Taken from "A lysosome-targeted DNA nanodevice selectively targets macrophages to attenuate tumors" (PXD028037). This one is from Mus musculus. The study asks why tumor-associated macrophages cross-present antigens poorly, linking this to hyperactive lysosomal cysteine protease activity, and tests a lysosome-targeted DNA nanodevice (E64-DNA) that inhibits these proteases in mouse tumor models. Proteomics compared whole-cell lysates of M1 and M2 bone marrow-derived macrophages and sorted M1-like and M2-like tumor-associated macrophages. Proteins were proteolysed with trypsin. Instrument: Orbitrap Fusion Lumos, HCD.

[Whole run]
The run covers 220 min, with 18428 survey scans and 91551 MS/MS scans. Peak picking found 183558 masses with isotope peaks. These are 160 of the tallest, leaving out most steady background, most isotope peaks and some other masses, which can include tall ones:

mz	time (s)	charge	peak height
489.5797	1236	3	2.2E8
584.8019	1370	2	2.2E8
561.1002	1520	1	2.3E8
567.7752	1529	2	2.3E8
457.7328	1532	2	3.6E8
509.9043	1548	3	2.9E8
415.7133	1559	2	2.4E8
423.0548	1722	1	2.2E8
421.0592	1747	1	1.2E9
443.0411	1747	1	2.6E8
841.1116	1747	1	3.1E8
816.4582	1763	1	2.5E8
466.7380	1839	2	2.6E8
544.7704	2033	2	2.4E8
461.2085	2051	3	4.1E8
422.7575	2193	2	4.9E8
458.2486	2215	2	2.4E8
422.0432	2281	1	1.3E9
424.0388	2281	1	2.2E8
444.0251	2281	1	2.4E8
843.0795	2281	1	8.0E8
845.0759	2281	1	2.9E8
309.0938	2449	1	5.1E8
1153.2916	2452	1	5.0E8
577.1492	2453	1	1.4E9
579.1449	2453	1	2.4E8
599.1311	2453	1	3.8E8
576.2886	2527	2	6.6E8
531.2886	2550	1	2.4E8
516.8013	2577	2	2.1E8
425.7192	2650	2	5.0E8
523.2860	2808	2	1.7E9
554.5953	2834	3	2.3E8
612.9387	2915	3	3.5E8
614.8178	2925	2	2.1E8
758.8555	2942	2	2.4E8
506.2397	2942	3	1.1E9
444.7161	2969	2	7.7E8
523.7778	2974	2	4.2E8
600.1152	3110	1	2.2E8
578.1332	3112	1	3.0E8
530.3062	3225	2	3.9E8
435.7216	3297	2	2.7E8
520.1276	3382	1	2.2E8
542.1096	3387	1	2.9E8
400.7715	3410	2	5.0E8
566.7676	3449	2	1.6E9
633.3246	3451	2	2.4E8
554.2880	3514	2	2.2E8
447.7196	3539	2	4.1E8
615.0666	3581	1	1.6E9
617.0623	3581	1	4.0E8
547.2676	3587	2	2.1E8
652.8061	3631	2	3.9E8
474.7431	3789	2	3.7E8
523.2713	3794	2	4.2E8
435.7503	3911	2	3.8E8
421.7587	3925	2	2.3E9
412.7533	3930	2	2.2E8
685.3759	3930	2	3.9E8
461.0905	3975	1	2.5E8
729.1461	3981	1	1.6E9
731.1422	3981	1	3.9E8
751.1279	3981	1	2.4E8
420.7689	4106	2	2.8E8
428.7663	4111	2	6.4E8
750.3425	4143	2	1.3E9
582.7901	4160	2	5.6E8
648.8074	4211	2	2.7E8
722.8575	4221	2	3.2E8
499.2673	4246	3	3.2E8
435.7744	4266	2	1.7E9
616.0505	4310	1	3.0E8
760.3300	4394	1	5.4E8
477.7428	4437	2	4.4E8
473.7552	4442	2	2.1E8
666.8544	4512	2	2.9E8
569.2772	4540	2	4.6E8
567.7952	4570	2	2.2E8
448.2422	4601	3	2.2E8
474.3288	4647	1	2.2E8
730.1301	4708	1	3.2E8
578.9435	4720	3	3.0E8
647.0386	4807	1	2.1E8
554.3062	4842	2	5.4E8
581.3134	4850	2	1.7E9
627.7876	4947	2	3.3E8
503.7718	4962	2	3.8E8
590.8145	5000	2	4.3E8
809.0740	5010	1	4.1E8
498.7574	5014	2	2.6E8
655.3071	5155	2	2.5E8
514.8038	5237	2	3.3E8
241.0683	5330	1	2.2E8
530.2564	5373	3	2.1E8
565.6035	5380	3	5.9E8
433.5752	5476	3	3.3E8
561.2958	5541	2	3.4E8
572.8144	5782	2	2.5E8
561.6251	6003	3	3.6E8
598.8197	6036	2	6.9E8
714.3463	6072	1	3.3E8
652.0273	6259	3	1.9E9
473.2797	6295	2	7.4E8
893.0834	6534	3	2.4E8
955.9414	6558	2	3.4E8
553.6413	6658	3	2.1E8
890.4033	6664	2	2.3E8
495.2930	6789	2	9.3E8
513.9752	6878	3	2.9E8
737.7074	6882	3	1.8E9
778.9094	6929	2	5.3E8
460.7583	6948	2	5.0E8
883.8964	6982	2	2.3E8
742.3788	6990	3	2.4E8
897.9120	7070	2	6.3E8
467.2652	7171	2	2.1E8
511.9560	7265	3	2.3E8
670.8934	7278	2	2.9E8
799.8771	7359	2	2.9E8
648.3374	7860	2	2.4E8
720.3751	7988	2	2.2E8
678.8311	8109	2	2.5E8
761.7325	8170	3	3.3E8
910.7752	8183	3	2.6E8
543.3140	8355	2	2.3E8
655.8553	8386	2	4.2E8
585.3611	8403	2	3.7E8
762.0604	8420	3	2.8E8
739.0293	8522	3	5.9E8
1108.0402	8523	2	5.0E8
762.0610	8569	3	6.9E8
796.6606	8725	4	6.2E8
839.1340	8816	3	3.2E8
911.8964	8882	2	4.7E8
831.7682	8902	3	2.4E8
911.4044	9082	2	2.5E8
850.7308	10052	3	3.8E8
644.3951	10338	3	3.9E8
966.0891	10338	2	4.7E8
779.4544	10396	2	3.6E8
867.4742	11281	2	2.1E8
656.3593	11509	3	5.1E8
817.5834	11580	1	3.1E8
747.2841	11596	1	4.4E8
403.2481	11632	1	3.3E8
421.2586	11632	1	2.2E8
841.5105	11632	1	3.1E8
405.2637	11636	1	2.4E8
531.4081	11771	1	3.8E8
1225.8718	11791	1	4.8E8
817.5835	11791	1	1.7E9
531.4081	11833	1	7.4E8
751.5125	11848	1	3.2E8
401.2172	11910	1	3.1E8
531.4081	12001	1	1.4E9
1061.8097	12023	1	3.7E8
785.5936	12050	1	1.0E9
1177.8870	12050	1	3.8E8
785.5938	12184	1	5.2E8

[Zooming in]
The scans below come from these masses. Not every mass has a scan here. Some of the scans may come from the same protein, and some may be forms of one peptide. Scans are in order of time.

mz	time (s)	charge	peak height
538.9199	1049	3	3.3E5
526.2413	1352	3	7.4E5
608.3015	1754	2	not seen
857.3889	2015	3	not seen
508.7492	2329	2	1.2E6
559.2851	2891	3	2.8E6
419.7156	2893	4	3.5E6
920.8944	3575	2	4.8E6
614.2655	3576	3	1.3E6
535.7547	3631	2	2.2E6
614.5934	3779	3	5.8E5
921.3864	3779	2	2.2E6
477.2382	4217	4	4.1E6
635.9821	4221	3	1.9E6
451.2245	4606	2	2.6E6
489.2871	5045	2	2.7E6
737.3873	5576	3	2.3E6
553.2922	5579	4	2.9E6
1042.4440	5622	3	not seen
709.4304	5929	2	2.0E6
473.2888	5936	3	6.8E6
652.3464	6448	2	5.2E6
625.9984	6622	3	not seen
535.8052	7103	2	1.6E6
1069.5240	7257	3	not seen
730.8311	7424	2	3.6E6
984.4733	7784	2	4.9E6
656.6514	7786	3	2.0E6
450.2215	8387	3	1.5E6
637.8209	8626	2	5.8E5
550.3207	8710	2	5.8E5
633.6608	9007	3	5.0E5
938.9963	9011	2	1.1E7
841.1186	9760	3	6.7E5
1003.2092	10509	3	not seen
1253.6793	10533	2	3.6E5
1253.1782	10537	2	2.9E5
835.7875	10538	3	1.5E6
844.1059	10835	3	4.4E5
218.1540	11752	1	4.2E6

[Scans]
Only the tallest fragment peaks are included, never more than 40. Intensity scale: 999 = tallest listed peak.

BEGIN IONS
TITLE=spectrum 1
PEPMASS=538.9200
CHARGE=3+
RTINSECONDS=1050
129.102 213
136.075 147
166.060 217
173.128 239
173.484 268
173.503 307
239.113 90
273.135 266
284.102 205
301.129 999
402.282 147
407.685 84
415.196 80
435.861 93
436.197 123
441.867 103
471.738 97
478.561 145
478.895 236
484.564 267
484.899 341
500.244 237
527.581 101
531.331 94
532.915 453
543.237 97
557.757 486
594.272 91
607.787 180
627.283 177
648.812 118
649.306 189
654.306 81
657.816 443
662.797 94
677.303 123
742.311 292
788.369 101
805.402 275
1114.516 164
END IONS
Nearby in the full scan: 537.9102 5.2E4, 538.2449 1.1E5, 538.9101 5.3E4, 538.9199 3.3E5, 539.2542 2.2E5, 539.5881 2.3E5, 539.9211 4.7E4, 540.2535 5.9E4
Sequence: no confident match

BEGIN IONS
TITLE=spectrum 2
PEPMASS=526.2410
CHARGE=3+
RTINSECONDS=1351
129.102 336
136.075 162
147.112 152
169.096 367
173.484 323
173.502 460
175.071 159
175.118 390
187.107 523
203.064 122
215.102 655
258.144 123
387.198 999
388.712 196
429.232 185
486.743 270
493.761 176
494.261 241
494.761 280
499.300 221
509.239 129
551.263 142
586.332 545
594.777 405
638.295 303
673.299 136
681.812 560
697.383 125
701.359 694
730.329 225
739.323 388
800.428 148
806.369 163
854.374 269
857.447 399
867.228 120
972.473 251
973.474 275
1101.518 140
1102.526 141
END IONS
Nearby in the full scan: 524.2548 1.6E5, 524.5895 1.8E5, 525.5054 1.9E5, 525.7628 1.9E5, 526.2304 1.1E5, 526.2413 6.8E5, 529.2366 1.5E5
Sequence: VDSSSEDGVDAKPDR
Match confidence: 0.99
From: Caspase-7 (Casp7, P97864)
Interpreted peaks: int(SS) = 175.071, y1 = 175.118, a2 = 187.107, int(DS) = 203.064, b2 = 215.102, y3 = 387.198, y8²⁺ = 429.232, y9²⁺ = 486.743, y10²⁺ = 551.263, y5 = 586.332, y11²⁺ = 594.777, y12²⁺ = 638.295, y13-NH3²⁺ = 673.299, y13²⁺ = 681.812, y6 = 701.359, y14²⁺ = 739.323, y7 = 800.428, y8 = 857.447, y9 = 972.473, y9 13C = 973.474, y10 = 1101.518, y10 13C = 1102.526

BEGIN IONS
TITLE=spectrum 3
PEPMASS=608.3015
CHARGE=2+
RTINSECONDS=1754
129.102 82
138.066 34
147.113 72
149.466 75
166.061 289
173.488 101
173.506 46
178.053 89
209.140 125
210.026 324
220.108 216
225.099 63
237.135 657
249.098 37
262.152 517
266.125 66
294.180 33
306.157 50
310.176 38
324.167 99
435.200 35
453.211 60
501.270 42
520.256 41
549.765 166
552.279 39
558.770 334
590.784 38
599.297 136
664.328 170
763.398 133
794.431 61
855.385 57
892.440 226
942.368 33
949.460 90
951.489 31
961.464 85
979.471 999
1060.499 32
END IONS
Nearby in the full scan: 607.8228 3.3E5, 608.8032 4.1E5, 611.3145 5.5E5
Sequence: VHSEVSSLDSR
Match confidence: 0.99
From: Acyl-coenzyme A thioesterase 9, mitochondrial (Acot9, Q9R0X4)
Interpreted peaks: a2 = 209.140, int(HS) = 225.099, b2 = 237.135, y2 = 262.152, b3-H2O = 306.157, b3 = 324.167, b4-H2O = 435.200, b4 = 453.211, y10-H2O²⁺ = 549.765, b5 = 552.279, y10²⁺ = 558.770, precursor-H2O²⁺ = 599.297, y6 = 664.328, y7 = 763.398, y8 = 892.440, y9-H2O = 961.464, y9 = 979.471

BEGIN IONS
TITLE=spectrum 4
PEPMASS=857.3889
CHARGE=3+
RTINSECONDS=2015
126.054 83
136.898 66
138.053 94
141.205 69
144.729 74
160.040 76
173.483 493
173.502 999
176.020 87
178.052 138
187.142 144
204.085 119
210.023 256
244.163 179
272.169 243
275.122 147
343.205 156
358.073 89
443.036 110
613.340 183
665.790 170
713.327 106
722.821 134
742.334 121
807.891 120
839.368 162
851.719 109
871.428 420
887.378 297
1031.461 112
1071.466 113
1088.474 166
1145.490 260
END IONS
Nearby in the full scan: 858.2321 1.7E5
Sequence: GRPQSGGSGLGGDGGGGAGGC[+57.0215]GGGSGGGVAPR
Match confidence: 0.90
From: Methyl-CpG-binding domain protein 2 (Mbd2, Q9Z2E1)
Interpreted peaks: y2 = 272.169, y3 = 343.205, y7 = 613.340, y17²⁺ = 665.790, b18²⁺ = 713.327, y19²⁺ = 722.821, precursor-NH3³⁺ = 851.719, y11 = 871.428, y12 = 1031.461, y13-NH3 = 1071.466, y13 = 1088.474, y14 = 1145.490

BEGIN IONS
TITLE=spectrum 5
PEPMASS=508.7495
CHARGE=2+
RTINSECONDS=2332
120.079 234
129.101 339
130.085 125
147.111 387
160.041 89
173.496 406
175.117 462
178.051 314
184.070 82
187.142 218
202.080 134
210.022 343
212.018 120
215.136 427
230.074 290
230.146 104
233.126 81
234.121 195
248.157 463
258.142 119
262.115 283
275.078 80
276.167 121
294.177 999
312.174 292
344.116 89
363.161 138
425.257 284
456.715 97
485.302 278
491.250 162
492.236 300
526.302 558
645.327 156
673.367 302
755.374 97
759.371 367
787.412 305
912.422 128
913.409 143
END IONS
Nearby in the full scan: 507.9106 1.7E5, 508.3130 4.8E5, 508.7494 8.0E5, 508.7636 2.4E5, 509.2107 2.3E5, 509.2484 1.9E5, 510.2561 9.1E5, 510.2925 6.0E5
Sequence: NDNFTIHR
Match confidence: 0.99
From: von Willebrand factor A domain-containing protein 5A (Vwa5a, Q99KC8)
Interpreted peaks: immonium F = 120.079, y1 = 175.117, a2 = 202.080, b2 = 230.074, y2 = 312.174, b3 = 344.116, int(NFT) = 363.161, y3 = 425.257, y4 = 526.302, y5 = 673.367, y6 = 787.412

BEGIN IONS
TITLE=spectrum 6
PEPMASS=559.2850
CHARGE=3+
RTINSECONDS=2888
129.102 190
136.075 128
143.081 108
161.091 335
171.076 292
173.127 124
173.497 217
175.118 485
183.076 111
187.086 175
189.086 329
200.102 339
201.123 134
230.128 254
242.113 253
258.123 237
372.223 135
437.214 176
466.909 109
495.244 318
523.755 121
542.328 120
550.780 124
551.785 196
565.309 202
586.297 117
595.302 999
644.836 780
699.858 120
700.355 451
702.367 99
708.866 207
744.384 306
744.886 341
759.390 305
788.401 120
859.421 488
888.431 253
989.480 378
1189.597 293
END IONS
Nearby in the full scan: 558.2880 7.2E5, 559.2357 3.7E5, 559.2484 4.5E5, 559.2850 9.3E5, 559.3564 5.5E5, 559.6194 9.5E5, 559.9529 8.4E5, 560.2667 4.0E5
Sequence: TSAQVSLTEGHKFDR
Match confidence: 0.99
From: von Willebrand factor A domain-containing protein 5A (Vwa5a, Q99KC8)
Interpreted peaks: a2 = 161.091, b2-H2O = 171.076, int(SL-CO) = 173.127, y1 = 175.118, b2 = 189.086, int(AQ) = 200.102, int(SL) = 201.123, b3-H2O = 242.113, y3 = 437.214, y8²⁺ = 495.244, y9²⁺ = 551.785, y4 = 565.309, y10-H2O²⁺ = 586.297, y10²⁺ = 595.302, y11²⁺ = 644.836, y12-H2O²⁺ = 699.858, y12-NH3²⁺ = 700.355, y5 = 702.367, y12²⁺ = 708.866, y13²⁺ = 744.384, y13²⁺ 13C = 744.886, y6 = 759.390, y7 = 888.431, y8 = 989.480, y10 = 1189.597

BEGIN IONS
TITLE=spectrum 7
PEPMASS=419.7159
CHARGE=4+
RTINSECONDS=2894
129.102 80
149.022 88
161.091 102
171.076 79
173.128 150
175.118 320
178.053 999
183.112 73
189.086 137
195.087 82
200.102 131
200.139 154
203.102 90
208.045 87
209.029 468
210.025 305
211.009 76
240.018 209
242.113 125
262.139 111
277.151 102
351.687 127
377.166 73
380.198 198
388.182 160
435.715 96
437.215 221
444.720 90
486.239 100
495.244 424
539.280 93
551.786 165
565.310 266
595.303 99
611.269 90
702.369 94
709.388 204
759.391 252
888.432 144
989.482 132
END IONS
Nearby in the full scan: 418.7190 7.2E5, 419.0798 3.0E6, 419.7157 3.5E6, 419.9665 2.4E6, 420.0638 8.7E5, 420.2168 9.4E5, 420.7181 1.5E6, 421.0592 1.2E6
The same neutral mass as scan 6, at another charge and at about the same time. Recurring here: scan 6's y4, y5, y6, y7, y8, y8²⁺, y9²⁺ and y10²⁺.
Sequence: TSAQVSLTEGHKFDR
Match confidence: 0.99
From: von Willebrand factor A domain-containing protein 5A (Vwa5a, Q99KC8)
Interpreted peaks: a2 = 161.091, b2-H2O = 171.076, y1 = 175.118, b2 = 189.086, int(GH) = 195.087, int(AQ) = 200.102, b3-H2O = 242.113, y5²⁺ = 351.687, y6²⁺ = 380.198, b4 = 388.182, y7-H2O²⁺ = 435.715, y3 = 437.215, y7²⁺ = 444.720, y8-H2O²⁺ = 486.239, y8²⁺ = 495.244, y9²⁺ = 551.786, y4 = 565.310, y10²⁺ = 595.303, y5 = 702.369, y6 = 759.391, y7 = 888.432, y8 = 989.482

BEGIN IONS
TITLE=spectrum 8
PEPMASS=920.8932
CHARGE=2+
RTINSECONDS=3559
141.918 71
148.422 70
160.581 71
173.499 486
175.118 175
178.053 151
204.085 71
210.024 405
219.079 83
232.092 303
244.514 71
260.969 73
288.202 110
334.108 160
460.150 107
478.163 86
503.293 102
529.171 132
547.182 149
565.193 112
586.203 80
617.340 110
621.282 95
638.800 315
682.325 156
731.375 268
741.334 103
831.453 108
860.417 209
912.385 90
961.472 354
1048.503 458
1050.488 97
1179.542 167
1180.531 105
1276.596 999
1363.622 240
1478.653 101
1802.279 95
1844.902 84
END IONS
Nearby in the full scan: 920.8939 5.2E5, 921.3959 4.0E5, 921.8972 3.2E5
Sequence: SGSMDSPMSTENNSQLR
Match confidence: 0.99
From: von Willebrand factor A domain-containing protein 5A (Vwa5a, Q99KC8)
Interpreted peaks: y1 = 175.118, int(SM) = 219.079, b3 = 232.092, y2 = 288.202, int(SMD) = 334.108, b5-H2O = 460.150, b5 = 478.163, y4 = 503.293, b6-H2O = 547.182, b6 = 565.193, y5 = 617.340, y11²⁺ = 638.800, y12²⁺ = 682.325, y6 = 731.375, y7 = 860.417, precursor-NH3²⁺ = 912.385, y8 = 961.472, y9 = 1048.503, y10 = 1179.542, y11 = 1276.596, y12 = 1363.622, y13 = 1478.653

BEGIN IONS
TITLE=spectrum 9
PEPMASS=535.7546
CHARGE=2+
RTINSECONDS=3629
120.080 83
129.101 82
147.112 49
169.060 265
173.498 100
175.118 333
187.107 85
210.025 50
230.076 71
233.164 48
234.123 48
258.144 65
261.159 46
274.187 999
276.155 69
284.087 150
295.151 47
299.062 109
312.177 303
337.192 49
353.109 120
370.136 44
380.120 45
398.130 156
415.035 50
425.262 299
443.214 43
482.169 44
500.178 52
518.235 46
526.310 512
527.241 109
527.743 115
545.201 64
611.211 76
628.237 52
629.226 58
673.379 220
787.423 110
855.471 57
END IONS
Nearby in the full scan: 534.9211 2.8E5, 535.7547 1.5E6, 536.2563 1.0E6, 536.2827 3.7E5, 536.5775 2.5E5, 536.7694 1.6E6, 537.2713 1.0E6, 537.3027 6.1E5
Relative to scan 5, this peptide measures about 54.01 Da heavier. Shared peaks include that scan's y1, y2, y3, y4, y5 and y6. Shifted by that mass: scan 5's b2 to 284.087 (b3 here), b3 to 398.130 (b4 here).
Sequence: AN[-17.0265]DNFTIHR
Match confidence: 0.70
From: von Willebrand factor A domain-containing protein 5A (Vwa5a, Q99KC8), if the peptide is right
Interpreted peaks: immonium F = 120.080, b2 = 169.060, y1 = 175.118, int(DN) = 230.076, b3 = 284.087, y2-NH3 = 295.151, y2 = 312.177, y5²⁺ = 337.192, a4 = 370.136, b4-H2O = 380.120, b4 = 398.130, y3 = 425.262, y7-NH3²⁺ = 443.214, y4 = 526.310, precursor-NH3²⁺ = 527.241, precursor-NH3²⁺ 13C = 527.743, b5 = 545.201, b6-H2O = 628.237, b6-NH3 = 629.226, y5 = 673.379, y6 = 787.423

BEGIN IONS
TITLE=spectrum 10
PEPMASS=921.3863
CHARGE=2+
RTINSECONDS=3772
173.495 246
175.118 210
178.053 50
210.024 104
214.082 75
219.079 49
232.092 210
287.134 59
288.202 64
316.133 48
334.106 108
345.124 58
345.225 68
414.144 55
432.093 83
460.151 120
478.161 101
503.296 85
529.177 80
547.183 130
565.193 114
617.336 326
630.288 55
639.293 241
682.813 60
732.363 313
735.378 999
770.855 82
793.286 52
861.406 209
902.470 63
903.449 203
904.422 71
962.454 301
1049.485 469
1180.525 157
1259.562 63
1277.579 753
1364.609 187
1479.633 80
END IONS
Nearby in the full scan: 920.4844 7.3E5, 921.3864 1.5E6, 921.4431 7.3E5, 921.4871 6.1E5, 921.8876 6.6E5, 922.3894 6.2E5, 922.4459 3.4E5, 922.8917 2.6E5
Compared with scan 8, this peptide measures about 0.99 Da heavier. Shared peaks include scan 8's b3, b5, b6, y1, y2, y4 and y5. Moved by the same mass: scan 8's y6 to 732.363, y7 to 861.406, y8 to 962.454, y9 to 1049.485, y10 to 1180.525.
Sequence: SGSMDSPMSTEN[+0.9840]NSQLR
Match confidence: 0.95
From: von Willebrand factor A domain-containing protein 5A (Vwa5a, Q99KC8)
Interpreted peaks: y1 = 175.118, b3-H2O = 214.082, int(SM) = 219.079, b3 = 232.092, y2 = 288.202, int(SPM) = 316.133, int(SMD) = 334.106, b4-H2O = 345.124, b5-H2O = 460.151, b5 = 478.161, y4 = 503.296, b6-H2O = 547.183, b6 = 565.193, y5 = 617.336, y11-H2O²⁺ = 630.288, y11²⁺ = 639.293, y12²⁺ = 682.813, y6 = 732.363, b8 = 793.286, y7 = 861.406, y8 = 962.454, y9 = 1049.485, y10 = 1180.525, y11-H2O = 1259.562, y11 = 1277.579, y12 = 1364.609, y13 = 1479.633

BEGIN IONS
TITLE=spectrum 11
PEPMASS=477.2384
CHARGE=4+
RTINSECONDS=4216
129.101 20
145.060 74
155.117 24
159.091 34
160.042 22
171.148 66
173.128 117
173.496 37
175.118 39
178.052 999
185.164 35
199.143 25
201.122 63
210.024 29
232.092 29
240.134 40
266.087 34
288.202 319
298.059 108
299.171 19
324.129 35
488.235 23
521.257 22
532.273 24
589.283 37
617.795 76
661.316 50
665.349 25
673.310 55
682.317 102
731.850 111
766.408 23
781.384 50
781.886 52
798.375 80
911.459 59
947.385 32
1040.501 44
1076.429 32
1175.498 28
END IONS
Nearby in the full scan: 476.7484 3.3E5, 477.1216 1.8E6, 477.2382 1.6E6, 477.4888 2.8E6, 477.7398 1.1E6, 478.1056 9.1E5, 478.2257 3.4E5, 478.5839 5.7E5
Sequence: SGSIVVEGHELHEEDIR
Match confidence: 0.99
From: Isoleucine--tRNA ligase, cytoplasmic (Iars1, Q8BU30)
Interpreted peaks: b2 = 145.060, y1 = 175.118, b3 = 232.092, y2 = 288.202, int(EGH) = 324.129, y12³⁺ = 488.235, y13³⁺ = 521.257, y4 = 532.273, y9²⁺ = 589.283, y10²⁺ = 617.795, y5 = 661.316, y11-H2O²⁺ = 673.310, y11²⁺ = 682.317, y12²⁺ = 731.850, y13²⁺ = 781.384, y13²⁺ 13C = 781.886, y6 = 798.375, y7 = 911.459, y8 = 1040.501

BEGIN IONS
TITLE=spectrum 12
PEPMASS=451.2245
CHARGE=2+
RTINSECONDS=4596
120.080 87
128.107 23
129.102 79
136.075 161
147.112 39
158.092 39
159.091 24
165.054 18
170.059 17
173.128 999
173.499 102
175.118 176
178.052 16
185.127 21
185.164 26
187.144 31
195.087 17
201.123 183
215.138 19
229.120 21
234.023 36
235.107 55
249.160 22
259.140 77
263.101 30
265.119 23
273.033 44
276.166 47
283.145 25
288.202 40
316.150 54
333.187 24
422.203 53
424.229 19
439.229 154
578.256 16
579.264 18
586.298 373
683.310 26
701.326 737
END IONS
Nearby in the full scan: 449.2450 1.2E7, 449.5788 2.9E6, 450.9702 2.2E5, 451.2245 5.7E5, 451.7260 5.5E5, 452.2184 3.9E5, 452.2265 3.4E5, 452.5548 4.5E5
Sequence: SLDFYTR
Match confidence: 0.99
From: Lactoylglutathione lyase (Glo1, Q9CPU0)
Interpreted peaks: immonium F = 120.080, immonium Y = 136.075, y1-NH3 = 158.092, a2 = 173.128, y1 = 175.118, b2 = 201.123, int(LD) = 229.120, int(DF-CO) = 235.107, y2-NH3 = 259.140, int(DF) = 263.101, int(YT) = 265.119, y2 = 276.166, b3 = 316.150, y3-NH3 = 422.203, y3 = 439.229, y4 = 586.298, y5-H2O = 683.310, y5 = 701.326

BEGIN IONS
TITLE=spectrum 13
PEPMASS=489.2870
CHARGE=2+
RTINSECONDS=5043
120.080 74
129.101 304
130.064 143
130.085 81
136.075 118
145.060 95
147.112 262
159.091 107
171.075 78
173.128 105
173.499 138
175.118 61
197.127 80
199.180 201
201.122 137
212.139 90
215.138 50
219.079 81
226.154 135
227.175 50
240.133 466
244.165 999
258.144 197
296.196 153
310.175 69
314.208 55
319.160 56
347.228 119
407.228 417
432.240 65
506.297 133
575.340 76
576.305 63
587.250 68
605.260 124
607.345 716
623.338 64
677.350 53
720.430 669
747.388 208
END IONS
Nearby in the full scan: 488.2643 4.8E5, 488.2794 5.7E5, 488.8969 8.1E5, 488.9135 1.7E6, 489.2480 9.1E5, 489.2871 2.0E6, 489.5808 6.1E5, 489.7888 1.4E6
Sequence: GSIITVYPK
Match confidence: 0.99
From: Epididymis-specific alpha-mannosidase (Man2b2, O54782)
Interpreted peaks: y1-H2O = 129.101, y1-NH3 = 130.085, immonium Y = 136.075, b2 = 145.060, y1 = 147.112, int(SI-CO) = 173.128, int(IT-H2O) = 197.127, int(II-CO) = 199.180, int(SI) = 201.122, int(IT) = 215.138, y2-H2O = 226.154, int(II) = 227.175, b3-H2O = 240.133, y2 = 244.165, b3 = 258.144, int(SII-H2O) = 296.196, int(SII) = 314.208, y3 = 407.228, y4 = 506.297, y5 = 607.345, y6 = 720.430

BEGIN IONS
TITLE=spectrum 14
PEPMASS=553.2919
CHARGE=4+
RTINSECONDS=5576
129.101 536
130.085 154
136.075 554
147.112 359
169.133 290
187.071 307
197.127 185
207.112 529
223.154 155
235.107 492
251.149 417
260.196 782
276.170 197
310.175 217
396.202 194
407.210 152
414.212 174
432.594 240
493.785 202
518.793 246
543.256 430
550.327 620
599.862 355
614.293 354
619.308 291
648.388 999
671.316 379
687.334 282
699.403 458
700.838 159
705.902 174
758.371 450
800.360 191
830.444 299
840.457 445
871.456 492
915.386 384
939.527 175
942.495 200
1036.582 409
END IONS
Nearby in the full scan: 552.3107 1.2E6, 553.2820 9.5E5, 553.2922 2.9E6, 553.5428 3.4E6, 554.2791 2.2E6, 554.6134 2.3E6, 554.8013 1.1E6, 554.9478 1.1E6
Sequence: HLYEAGEDPVLSRPATVDLK
Match confidence: 0.99
From: Epididymis-specific alpha-mannosidase (Man2b2, O54782)
Interpreted peaks: y1-H2O = 129.101, y1-NH3 = 130.085, immonium Y = 136.075, y1 = 147.112, int(PV-CO) = 169.133, int(GE) = 187.071, int(PV) = 197.127, a2 = 223.154, b2 = 251.149, y2 = 260.196, b3-H2O = 396.202, b3 = 414.212, y12³⁺ = 432.594, y9²⁺ = 493.785, b4 = 543.256, y10²⁺ = 550.327, y11²⁺ = 599.862, b5 = 614.293, y12²⁺ = 648.388, b6 = 671.316, y13²⁺ = 705.902, b7 = 800.360, b8 = 915.386

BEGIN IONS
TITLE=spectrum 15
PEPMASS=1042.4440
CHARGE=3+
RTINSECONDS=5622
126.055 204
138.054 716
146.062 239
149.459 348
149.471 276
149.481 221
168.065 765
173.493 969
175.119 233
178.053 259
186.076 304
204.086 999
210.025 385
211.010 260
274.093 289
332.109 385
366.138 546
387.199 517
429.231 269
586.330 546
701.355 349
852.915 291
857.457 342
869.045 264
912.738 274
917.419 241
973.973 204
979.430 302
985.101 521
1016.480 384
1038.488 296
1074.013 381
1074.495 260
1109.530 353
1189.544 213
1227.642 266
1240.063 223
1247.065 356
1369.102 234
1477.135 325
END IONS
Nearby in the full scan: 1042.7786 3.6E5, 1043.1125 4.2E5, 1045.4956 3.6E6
Compared with scan 2, this peptide measures about 1548.61 Da heavier. Shared peaks include scan 2's y1, y3, y5, y6, y8 and y8²⁺.
Sequence: [+42.0106]-MTDDQDC[+57.0215]AAELEKVDSSSEDGVDAKPDR
Match confidence: 0.90
From: Caspase-7 (Casp7, P97864)
Interpreted peaks: a1 = 146.062, y1 = 175.119, int(TDD) = 332.109, y3 = 387.199, y8²⁺ = 429.231, y5 = 586.330, y6 = 701.355, y16²⁺ = 852.915, y8 = 857.457, y25³⁺ = 912.738, y17²⁺ = 917.419, y18²⁺ = 973.973, y19²⁺ = 1038.488, y20²⁺ = 1074.013, y21²⁺ = 1109.530, y22²⁺ = 1189.544, y23²⁺ = 1247.065

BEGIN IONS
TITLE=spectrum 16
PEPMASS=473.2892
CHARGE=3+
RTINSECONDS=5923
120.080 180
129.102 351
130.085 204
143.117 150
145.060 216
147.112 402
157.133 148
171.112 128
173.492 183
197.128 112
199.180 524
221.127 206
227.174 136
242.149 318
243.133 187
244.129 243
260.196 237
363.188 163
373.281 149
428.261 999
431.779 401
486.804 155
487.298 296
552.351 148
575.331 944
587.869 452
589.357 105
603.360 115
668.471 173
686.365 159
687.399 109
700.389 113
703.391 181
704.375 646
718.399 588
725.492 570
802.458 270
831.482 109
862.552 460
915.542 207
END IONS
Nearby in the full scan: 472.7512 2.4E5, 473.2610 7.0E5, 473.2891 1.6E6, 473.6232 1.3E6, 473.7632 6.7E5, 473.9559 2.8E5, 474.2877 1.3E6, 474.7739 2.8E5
Sequence: SGVALQHGPVVLLK
Match confidence: 0.99
From: Epididymis-specific alpha-mannosidase (Man2b2, O54782)
Interpreted peaks: y1-H2O = 129.102, y1-NH3 = 130.085, b2 = 145.060, y1 = 147.112, b3 = 244.129, y2 = 260.196, y3 = 373.281, y8²⁺ = 431.779, y9-NH3²⁺ = 487.298, y10²⁺ = 552.351, y11²⁺ = 587.869, y6 = 668.471, y7 = 725.492, y8 = 862.552
Likely also present: LIEILSEK, 2+, precursor 472.79. Ions: b2 = 227.174, y3 = 363.188, y5 = 589.357, y6 = 718.399, y7 = 831.482

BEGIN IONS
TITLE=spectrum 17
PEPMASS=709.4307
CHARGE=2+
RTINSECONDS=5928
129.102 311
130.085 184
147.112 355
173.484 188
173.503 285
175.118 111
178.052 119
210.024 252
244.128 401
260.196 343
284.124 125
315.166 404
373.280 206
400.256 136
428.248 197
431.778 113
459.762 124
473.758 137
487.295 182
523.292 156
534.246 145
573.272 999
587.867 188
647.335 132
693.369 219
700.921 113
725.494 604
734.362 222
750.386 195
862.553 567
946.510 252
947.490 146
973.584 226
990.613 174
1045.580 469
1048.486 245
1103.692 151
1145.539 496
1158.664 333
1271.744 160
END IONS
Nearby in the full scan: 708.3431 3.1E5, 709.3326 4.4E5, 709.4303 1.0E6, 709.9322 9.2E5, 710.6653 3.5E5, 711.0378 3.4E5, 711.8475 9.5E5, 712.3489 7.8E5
The same neutral mass as scan 16, at another charge and at about the same time. Shared peaks include that scan's b3, y1, y2, y3, y7, y8, y8²⁺ and y11²⁺.
Sequence: SGVALQHGPVVLLK
Match confidence: 0.99
From: Epididymis-specific alpha-mannosidase (Man2b2, O54782)
Interpreted peaks: y1-H2O = 129.102, y1-NH3 = 130.085, y1 = 147.112, b3 = 244.128, y2 = 260.196, b4 = 315.166, y3 = 373.280, a5 = 400.256, b5 = 428.248, y8²⁺ = 431.778, b10²⁺ = 473.758, y9-NH3²⁺ = 487.295, b11²⁺ = 523.292, y11²⁺ = 587.867, b7 = 693.369, precursor-NH3²⁺ = 700.921, y7 = 725.494, b8 = 750.386, y8 = 862.553, b10 = 946.510, y9-NH3 = 973.584, y9 = 990.613, b11 = 1045.580, y10 = 1103.692, b12 = 1158.664, b13 = 1271.744

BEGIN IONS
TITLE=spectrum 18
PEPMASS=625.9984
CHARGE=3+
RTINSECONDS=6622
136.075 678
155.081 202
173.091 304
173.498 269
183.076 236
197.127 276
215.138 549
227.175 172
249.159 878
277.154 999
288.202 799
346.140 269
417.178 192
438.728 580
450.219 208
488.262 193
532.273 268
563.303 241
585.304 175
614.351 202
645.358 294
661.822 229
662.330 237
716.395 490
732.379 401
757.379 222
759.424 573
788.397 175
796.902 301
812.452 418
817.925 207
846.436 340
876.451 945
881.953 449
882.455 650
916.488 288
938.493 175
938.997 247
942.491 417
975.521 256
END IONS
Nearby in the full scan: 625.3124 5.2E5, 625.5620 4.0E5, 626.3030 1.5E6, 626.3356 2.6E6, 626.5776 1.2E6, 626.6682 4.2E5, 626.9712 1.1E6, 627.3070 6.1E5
Sequence: EIVVIHQDPEALEDIR
Match confidence: 0.90
From: Isoleucine--tRNA ligase, cytoplasmic (Iars1, Q8BU30)
Interpreted peaks: a2 = 215.138, y2 = 288.202, y4 = 532.273, y5 = 645.358, y11²⁺ = 661.822, y6 = 716.395, b8-H2O = 916.488, precursor²⁺ = 938.493, precursor²⁺ 13C = 938.997, y8 = 942.491

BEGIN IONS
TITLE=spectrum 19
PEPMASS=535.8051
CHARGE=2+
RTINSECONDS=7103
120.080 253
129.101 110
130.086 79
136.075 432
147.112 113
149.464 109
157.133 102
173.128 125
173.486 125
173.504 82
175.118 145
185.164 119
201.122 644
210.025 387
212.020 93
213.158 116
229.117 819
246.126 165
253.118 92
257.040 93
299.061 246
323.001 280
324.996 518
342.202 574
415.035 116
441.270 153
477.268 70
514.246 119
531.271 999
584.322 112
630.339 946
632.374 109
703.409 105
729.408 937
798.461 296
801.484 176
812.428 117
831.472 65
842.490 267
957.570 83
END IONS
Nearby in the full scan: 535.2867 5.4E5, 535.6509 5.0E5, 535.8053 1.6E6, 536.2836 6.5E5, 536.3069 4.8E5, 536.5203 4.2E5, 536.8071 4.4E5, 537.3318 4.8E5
Sequence: DLLVVPMQR
Match confidence: 0.99
From: Guanine nucleotide exchange factor VAV3 (Vav3, Q9R0C8) (or a close relative)
Interpreted peaks: y1 = 175.118, int(LV-CO) = 185.164, a2 = 201.122, int(LV) = 213.158, b2 = 229.117, b3 = 342.202, b4 = 441.270, y4-NH3 = 514.246, y4 = 531.271, y5 = 630.339, y6 = 729.408, y7 = 842.490

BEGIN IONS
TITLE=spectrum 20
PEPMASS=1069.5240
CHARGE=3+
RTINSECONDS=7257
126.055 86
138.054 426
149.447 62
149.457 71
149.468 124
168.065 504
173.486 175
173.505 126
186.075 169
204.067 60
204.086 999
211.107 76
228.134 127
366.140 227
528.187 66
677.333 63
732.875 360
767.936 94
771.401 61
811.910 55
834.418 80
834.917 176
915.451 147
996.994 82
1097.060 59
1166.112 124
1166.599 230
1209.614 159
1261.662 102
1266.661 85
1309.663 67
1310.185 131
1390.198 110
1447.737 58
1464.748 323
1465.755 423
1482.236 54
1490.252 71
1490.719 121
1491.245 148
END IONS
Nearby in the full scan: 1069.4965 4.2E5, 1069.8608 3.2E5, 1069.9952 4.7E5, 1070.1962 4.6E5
Sequence: VQSNC[+57.0215]SLSPIQYLTDDKTSAQVSLTEGHK
Match confidence: 0.90
From: von Willebrand factor A domain-containing protein 5A (Vwa5a, Q99KC8)
Interpreted peaks: b2-NH3 = 211.107, b2 = 228.134, y7 = 771.401, y17²⁺ = 915.451, y18²⁺ = 996.994, y21²⁺ = 1166.112, y22²⁺ = 1209.614, y24²⁺ = 1309.663, b13 = 1490.719

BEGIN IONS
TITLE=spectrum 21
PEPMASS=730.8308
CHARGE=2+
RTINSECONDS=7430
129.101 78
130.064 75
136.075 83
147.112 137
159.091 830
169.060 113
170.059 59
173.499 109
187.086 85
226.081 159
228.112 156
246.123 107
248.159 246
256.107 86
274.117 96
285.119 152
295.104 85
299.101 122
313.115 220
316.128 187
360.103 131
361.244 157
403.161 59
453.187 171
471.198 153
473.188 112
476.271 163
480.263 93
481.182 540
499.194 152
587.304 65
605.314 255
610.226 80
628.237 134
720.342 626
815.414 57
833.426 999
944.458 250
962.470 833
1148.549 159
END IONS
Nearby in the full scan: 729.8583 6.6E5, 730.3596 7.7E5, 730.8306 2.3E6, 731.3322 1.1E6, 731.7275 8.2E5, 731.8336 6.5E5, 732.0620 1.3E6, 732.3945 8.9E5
Sequence: AN[-17.0265]GSWELDEDLTK
Match confidence: 0.70
From: von Willebrand factor A domain-containing protein 5A (Vwa5a, Q99KC8), if the peptide is right
Interpreted peaks: y1-H2O = 129.101, y1 = 147.112, immonium W = 159.091, b2 = 169.060, b3 = 226.081, int(SW-CO) = 246.123, y2 = 248.159, int(SW-H2O) = 256.107, int(SW) = 274.117, a4 = 285.119, b4-H2O = 295.104, b4 = 313.115, int(WE) = 316.128, int(DED) = 360.103, y3 = 361.244, int(SWE) = 403.161, a5 = 471.198, int(LDED) = 473.188, y4 = 476.271, b5-H2O = 481.182, b5 = 499.194, y5-H2O = 587.304, y5 = 605.314, b6-H2O = 610.226, b6 = 628.237, y6 = 720.342, y7-H2O = 815.414, y7 = 833.426, y8-H2O = 944.458, y8 = 962.470, y9 = 1148.549

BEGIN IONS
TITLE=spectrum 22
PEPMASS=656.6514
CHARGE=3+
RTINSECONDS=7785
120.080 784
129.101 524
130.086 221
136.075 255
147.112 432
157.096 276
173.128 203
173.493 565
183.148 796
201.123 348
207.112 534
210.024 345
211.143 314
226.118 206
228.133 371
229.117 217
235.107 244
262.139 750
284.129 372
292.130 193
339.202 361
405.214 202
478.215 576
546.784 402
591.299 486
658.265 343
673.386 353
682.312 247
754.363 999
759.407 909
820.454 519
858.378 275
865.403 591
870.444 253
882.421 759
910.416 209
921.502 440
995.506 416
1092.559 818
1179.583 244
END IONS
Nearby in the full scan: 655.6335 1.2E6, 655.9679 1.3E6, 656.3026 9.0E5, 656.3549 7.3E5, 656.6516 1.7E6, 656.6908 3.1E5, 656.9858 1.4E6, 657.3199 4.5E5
Sequence: VQSNC[+57.0215]SLSPIQYLTDDK
Match confidence: 0.99
From: von Willebrand factor A domain-containing protein 5A (Vwa5a, Q99KC8)
Interpreted peaks: y1-H2O = 129.101, y1-NH3 = 130.086, immonium Y = 136.075, y1 = 147.112, int(SL-CO) = 173.128, int(PI-CO) = 183.148, int(SL) = 201.123, int(PI) = 211.143, b2 = 228.133, y2 = 262.139, int(QY) = 292.130, int(PIQ) = 339.202, int(IQY) = 405.214, y4 = 478.215, y9²⁺ = 546.784, y5 = 591.299, b6-H2O = 658.265, y6 = 754.363, b8-H2O = 858.378, y7-NH3 = 865.403, y7 = 882.421, y8 = 995.506, y9 = 1092.559, y10 = 1179.583

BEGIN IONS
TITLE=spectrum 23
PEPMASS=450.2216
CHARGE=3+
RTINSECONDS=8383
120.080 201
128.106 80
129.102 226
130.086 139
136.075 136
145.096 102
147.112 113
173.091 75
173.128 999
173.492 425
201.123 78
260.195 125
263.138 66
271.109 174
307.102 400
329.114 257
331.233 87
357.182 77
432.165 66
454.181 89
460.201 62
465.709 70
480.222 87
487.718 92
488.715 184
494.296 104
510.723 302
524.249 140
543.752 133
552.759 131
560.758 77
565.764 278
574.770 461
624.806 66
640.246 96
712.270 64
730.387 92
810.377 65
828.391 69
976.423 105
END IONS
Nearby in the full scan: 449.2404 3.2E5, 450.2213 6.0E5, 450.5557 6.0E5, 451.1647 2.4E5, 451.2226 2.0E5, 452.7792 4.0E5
Sequence: not identified

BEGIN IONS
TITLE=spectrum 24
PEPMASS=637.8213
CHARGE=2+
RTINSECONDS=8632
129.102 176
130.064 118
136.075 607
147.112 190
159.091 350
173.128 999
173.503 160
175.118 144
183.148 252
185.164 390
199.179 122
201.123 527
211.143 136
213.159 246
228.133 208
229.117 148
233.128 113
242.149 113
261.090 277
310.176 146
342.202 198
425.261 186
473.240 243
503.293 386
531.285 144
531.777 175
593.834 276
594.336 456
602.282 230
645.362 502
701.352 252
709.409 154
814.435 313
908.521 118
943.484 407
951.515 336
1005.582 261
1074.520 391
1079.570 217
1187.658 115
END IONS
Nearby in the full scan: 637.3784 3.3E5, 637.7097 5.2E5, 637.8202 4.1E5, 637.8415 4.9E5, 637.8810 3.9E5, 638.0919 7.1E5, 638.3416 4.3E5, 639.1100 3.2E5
Sequence: SLMELVEYYK
Match confidence: 0.99
From: Guanine nucleotide exchange factor VAV3 (Vav3, Q9R0C8)
Interpreted peaks: y1-H2O = 129.102, immonium Y = 136.075, y1 = 147.112, a2 = 173.128, b2 = 201.123, y2 = 310.176, int(ELV) = 342.202, y3 = 473.240, y4 = 602.282, y5 = 701.352, y6 = 814.435, y7 = 943.484, y8 = 1074.520
Likely also present: VLQAGVLDNWYPLQGGQGQVHLR, 4+, precursor 637.84. Ions: y1 = 175.118, b2 = 213.159, y3 = 425.261, y6 = 709.409, y9 = 951.515, y10 = 1079.570

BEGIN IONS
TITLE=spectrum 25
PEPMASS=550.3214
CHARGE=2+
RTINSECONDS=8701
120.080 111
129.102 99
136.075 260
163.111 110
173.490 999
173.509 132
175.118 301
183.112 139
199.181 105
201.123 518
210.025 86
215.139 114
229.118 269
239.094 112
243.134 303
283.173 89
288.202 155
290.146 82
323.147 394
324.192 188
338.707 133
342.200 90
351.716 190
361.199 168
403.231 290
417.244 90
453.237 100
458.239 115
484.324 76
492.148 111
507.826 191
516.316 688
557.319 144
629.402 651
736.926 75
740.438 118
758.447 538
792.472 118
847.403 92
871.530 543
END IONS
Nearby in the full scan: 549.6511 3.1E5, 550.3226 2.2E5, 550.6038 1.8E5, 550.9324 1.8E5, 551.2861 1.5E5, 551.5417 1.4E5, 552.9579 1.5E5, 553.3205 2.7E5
Sequence: EVLELLLDR
Match confidence: 0.99
From: Ral guanine nucleotide dissociation stimulator-like 1 (Rgl1, Q60695)
Interpreted peaks: y1 = 175.118, a2 = 201.123, int(LE-CO) = 215.139, b2 = 229.118, int(LE) = 243.134, y2 = 290.146, b3-H2O = 324.192, b3 = 342.200, y3 = 403.231, b4-H2O = 453.237, y4 = 516.316, y5 = 629.402, y6-H2O = 740.438, y6 = 758.447, b7-H2O = 792.472, y7 = 871.530

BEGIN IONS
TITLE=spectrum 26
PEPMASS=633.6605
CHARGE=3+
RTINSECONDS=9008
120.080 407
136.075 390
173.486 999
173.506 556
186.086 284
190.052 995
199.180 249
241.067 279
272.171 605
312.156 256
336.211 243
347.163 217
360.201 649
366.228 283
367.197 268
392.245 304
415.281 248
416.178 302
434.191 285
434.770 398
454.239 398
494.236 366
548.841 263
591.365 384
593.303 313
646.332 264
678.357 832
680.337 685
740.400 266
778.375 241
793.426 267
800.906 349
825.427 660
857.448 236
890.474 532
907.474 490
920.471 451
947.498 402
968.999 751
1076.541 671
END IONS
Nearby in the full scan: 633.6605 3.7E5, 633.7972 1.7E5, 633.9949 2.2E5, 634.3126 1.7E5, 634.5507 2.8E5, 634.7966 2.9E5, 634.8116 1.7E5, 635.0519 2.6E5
Sequence: ANLGGTEILTPLC[+57.0215]NIYK + a sodium ion in place of a proton (+21.982 Da) (site open)
Match confidence: 0.40
From: von Willebrand factor A domain-containing protein 5A (Vwa5a, Q99KC8), if the peptide is right
Interpreted peaks: immonium Y = 136.075, b2 = 186.086, y7²⁺ = 454.239, b8 = 778.375, y14²⁺ = 800.906, y15²⁺ = 857.448, y7 = 907.474

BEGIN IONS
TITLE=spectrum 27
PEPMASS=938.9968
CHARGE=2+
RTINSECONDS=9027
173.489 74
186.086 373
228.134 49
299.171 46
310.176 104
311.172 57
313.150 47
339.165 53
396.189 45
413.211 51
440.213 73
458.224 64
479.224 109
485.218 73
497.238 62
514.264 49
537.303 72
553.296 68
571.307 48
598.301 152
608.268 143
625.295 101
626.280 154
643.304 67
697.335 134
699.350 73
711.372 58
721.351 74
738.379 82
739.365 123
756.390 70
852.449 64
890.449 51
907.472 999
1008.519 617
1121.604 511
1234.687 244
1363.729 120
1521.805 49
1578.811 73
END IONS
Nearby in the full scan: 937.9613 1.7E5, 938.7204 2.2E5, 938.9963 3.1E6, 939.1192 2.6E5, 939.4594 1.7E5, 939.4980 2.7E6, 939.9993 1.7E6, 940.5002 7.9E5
Sequence: ANLGGTEILTPLC[+57.0215]NIYK
Match confidence: 0.99
From: von Willebrand factor A domain-containing protein 5A (Vwa5a, Q99KC8)
Interpreted peaks: b2 = 186.086, int(NL) = 228.134, b3 = 299.171, y2 = 310.176, b4-NH3 = 339.165, b5-NH3 = 396.189, b5 = 413.211, int(PLC[+57.0215]N) = 485.218, b6-NH3 = 497.238, b6 = 514.264, y4 = 537.303, int(PLC[+57.0215]NI) = 598.301, b7-H2O = 625.295, b7-NH3 = 626.280, b7 = 643.304, y5 = 697.335, b8-H2O = 738.379, b8-NH3 = 739.365, b8 = 756.390, b9-NH3 = 852.449, y7-NH3 = 890.449, y7 = 907.472, y8 = 1008.519, y9 = 1121.604, y10 = 1234.687, y11 = 1363.729, y13 = 1521.805, y14 = 1578.811

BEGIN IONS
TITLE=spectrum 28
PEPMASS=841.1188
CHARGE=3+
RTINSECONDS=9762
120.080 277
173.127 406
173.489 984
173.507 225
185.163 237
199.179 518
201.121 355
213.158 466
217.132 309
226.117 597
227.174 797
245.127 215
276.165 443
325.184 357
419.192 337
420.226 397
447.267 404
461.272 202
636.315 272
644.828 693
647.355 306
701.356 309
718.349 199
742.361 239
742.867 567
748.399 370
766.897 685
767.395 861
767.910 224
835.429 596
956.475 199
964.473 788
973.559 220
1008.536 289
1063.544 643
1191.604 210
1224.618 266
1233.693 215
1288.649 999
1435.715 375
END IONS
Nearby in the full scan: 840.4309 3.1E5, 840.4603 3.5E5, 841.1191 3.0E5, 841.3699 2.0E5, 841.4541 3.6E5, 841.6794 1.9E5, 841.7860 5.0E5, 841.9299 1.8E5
Sequence: LIIYAQLTGLM[+15.9949]PQVESTGAVC[+57.0215]LK
Match confidence: 0.99
From: von Willebrand factor A domain-containing protein 5A (Vwa5a, Q99KC8)
Interpreted peaks: a2 = 199.179, int(PQ) = 226.117, b2 = 227.174, int(PQV) = 325.184, int(TGLM[+15.9949]) = 419.192, y3 = 420.226, int(IIYA) = 461.272, y12-NH3²⁺ = 636.315, y12²⁺ = 644.828, y6 = 647.355, y13²⁺ = 718.349, y7 = 748.399, y8 = 835.429, y9 = 964.473, b9 = 973.559, y10 = 1063.544, y11 = 1191.604, b11 = 1233.693, y12 = 1288.649

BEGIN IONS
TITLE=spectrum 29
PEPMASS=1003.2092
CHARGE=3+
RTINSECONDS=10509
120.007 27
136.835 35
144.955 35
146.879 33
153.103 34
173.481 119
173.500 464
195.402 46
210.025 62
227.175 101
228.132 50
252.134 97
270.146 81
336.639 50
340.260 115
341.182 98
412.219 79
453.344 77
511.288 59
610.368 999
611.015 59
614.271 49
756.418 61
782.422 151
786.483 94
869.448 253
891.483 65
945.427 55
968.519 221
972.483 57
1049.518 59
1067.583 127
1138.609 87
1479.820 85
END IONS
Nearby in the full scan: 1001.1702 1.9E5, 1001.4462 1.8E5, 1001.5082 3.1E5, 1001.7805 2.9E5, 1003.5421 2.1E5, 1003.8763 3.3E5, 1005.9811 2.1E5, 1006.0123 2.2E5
Sequence: LLLLFADPTASASASAPTAAAVVSGDPGPALR
Match confidence: 0.90
From: Lysine-specific demethylase 3B (Kdm3b, Q6ZPY7)
Interpreted peaks: b2 = 227.175, int(PGP) = 252.134, int(PTA) = 270.146, b3 = 340.260, int(APTA) = 341.182, int(PTAAA) = 412.219, b4 = 453.344, int(PTAAAV) = 511.288, y6 = 610.368, y8 = 782.422, b7 = 786.483, y9 = 869.448, y10 = 968.519, y11 = 1067.583, y12 = 1138.609

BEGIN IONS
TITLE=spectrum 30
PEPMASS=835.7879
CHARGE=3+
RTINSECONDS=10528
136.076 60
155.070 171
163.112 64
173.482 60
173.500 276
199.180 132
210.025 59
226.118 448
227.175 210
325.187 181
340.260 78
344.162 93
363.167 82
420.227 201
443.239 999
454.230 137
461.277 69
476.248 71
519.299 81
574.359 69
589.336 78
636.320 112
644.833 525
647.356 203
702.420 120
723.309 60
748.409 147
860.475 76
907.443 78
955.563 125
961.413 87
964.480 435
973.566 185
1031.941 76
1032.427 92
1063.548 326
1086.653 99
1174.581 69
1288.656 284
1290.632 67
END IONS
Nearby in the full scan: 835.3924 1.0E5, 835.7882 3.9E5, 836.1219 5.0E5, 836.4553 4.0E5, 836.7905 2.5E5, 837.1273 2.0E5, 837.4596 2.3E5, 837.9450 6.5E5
Compared with scan 28, the neutral mass is about 15.99 Da lighter. Shared peaks include that scan's b9, y3, y6, y7, y9, y10, y12 and y12²⁺.
Sequence: LIIYAQLTGLMPQVESTGAVC[+57.0215]LK
Match confidence: 0.99
From: von Willebrand factor A domain-containing protein 5A (Vwa5a, Q99KC8)
Interpreted peaks: immonium Y = 136.076, a2 = 199.180, int(PQ) = 226.118, b2 = 227.175, int(PQV) = 325.187, b3 = 340.260, int(YAQ) = 363.167, y3 = 420.227, int(PQVE) = 454.230, int(IIYA) = 461.277, int(IYAQ) = 476.248, y4 = 519.299, b5 = 574.359, y12-NH3²⁺ = 636.320, y12²⁺ = 644.833, y6 = 647.356, b6 = 702.420, y7 = 748.409, b9-H2O = 955.563, y9 = 964.480, b9 = 973.566, y10 = 1063.548, b10 = 1086.653, y11-NH3 = 1174.581, y12 = 1288.656

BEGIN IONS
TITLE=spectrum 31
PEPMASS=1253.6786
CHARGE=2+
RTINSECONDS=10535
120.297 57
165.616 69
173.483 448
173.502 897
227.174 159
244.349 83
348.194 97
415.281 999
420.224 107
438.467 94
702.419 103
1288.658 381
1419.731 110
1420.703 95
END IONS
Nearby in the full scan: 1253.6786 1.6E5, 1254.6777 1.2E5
Sequence: LIIYAQLTGLMPQVESTGAVC[+57.0215]LK with an M+1 precursor
Match confidence: 0.60
From: von Willebrand factor A domain-containing protein 5A (Vwa5a, Q99KC8), if the peptide is right
Interpreted peaks: b2 = 227.174, int(IYA) = 348.194, y3 = 420.224, b6 = 702.419, y12 = 1288.658

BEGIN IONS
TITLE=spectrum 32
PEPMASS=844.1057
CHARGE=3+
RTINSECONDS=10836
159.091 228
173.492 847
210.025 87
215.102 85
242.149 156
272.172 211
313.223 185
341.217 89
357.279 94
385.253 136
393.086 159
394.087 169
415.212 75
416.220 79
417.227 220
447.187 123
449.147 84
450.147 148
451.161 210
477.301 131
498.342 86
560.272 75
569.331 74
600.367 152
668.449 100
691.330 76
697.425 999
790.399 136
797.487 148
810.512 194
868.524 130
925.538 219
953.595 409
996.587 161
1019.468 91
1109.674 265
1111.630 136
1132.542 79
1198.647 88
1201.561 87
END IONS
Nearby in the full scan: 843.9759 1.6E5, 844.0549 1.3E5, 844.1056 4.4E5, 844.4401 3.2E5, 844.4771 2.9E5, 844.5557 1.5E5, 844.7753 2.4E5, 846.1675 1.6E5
Sequence: FALQC[+57.0215]AVDNISLSWDLPPGLSVK
Match confidence: 0.90
From: von Willebrand factor A domain-containing protein 5A (Vwa5a, Q99KC8)
Interpreted peaks: immonium W = 159.091, y6 = 600.367, b6 = 691.330, y7 = 697.425, b7 = 790.399, y8 = 810.512, y9 = 925.538, b9 = 1019.468, y10 = 1111.630, b10 = 1132.542, y11 = 1198.647, b11-H2O = 1201.561

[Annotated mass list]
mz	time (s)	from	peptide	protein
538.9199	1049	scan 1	no label	-
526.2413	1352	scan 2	VDSSSEDGVDAKPDR	Casp7
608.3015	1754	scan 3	VHSEVSSLDSR	Acot9
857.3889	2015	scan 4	GRPQSGGSGLGGDGGGGAGGC[+57.0215]GGGSGGGVAPR	Mbd2
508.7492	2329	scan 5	NDNFTIHR	Vwa5a
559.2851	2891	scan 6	TSAQVSLTEGHKFDR	Vwa5a
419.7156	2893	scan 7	TSAQVSLTEGHKFDR	Vwa5a
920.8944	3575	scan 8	SGSMDSPMSTENNSQLR	Vwa5a
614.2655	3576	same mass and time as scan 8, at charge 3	SGSMDSPMSTENNSQLR	Vwa5a
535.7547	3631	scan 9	AN[-17.0265]DNFTIHR (uncertain)	Vwa5a, if the peptide is right
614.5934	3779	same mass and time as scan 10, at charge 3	SGSMDSPMSTEN[+0.9840]NSQLR	Vwa5a
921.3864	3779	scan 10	SGSMDSPMSTEN[+0.9840]NSQLR	Vwa5a
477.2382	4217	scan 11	SGSIVVEGHELHEEDIR	Iars1
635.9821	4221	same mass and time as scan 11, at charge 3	SGSIVVEGHELHEEDIR	Iars1
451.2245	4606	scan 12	SLDFYTR	Glo1
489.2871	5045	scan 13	GSIITVYPK	Man2b2
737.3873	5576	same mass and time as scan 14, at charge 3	HLYEAGEDPVLSRPATVDLK	Man2b2
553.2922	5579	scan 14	HLYEAGEDPVLSRPATVDLK	Man2b2
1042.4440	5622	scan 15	[+42.0106]-MTDDQDC[+57.0215]AAELEKVDSSSEDGVDAKPDR	Casp7
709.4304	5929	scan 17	SGVALQHGPVVLLK	Man2b2
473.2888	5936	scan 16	SGVALQHGPVVLLK	Man2b2
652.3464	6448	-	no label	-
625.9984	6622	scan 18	EIVVIHQDPEALEDIR	Iars1
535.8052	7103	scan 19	DLLVVPMQR	Vav3 (or a close relative)
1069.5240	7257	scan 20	VQSNC[+57.0215]SLSPIQYLTDDKTSAQVSLTEGHK	Vwa5a
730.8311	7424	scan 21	AN[-17.0265]GSWELDEDLTK (uncertain)	Vwa5a, if the peptide is right
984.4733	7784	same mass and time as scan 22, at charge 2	VQSNC[+57.0215]SLSPIQYLTDDK	Vwa5a
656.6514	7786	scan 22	VQSNC[+57.0215]SLSPIQYLTDDK	Vwa5a
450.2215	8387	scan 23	no label	-
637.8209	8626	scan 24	SLMELVEYYK	Vav3
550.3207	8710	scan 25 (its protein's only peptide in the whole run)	EVLELLLDR	Rgl1 (rests on one peptide)
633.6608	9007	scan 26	ANLGGTEILTPLC[+57.0215]NIYK with a sodium ion in place of a proton (+21.982 Da); the site is not settled (only a guess)	Vwa5a, if the peptide is right
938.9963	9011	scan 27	ANLGGTEILTPLC[+57.0215]NIYK	Vwa5a
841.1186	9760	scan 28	LIIYAQLTGLM[+15.9949]PQVESTGAVC[+57.0215]LK	Vwa5a
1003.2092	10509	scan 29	LLLLFADPTASASASAPTAAAVVSGDPGPALR	Kdm3b
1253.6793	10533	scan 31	LIIYAQLTGLMPQVESTGAVC[+57.0215]LK with an M+1 precursor (uncertain)	Vwa5a, if the peptide is right
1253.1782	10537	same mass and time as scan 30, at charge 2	LIIYAQLTGLMPQVESTGAVC[+57.0215]LK	Vwa5a
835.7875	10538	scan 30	LIIYAQLTGLMPQVESTGAVC[+57.0215]LK	Vwa5a
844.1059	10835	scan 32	FALQC[+57.0215]AVDNISLSWDLPPGLSVK	Vwa5a
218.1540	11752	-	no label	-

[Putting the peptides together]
- Scans 2 and 15: 2 peptides of Caspase-7 (Casp7, P97864). These scans cover residues 1-28 of its 303 residues.
- Scans 5, 6, 7, 8, 10, 20, 22, 27, 28, 30 and 32: 8 peptides of von Willebrand factor A domain-containing protein 5A (Vwa5a, Q99KC8). These scans cover residues 195-226, 289-305, 362-378, 460-482, 497-519 and 540-547 of its 793 residues. Scans 9, 21, 26 and 31 may belong here too.
- Scans 11 and 18: 2 peptides of Isoleucine--tRNA ligase, cytoplasmic (Iars1, Q8BU30). These scans cover residues 849-864 and 930-946 of its 1262 residues.
- Scans 13, 14, 16 and 17: 3 peptides of Epididymis-specific alpha-mannosidase (Man2b2, O54782). These scans cover residues 848-861, 929-948 and 999-1007 of its 1018 residues.
- Scans 19 and 24: 2 peptides of Guanine nucleotide exchange factor VAV3 (Vav3, Q9R0C8). These scans cover residues 322-330 and 738-747 of its 847 residues. 1 of the peptides could also come from a close relative.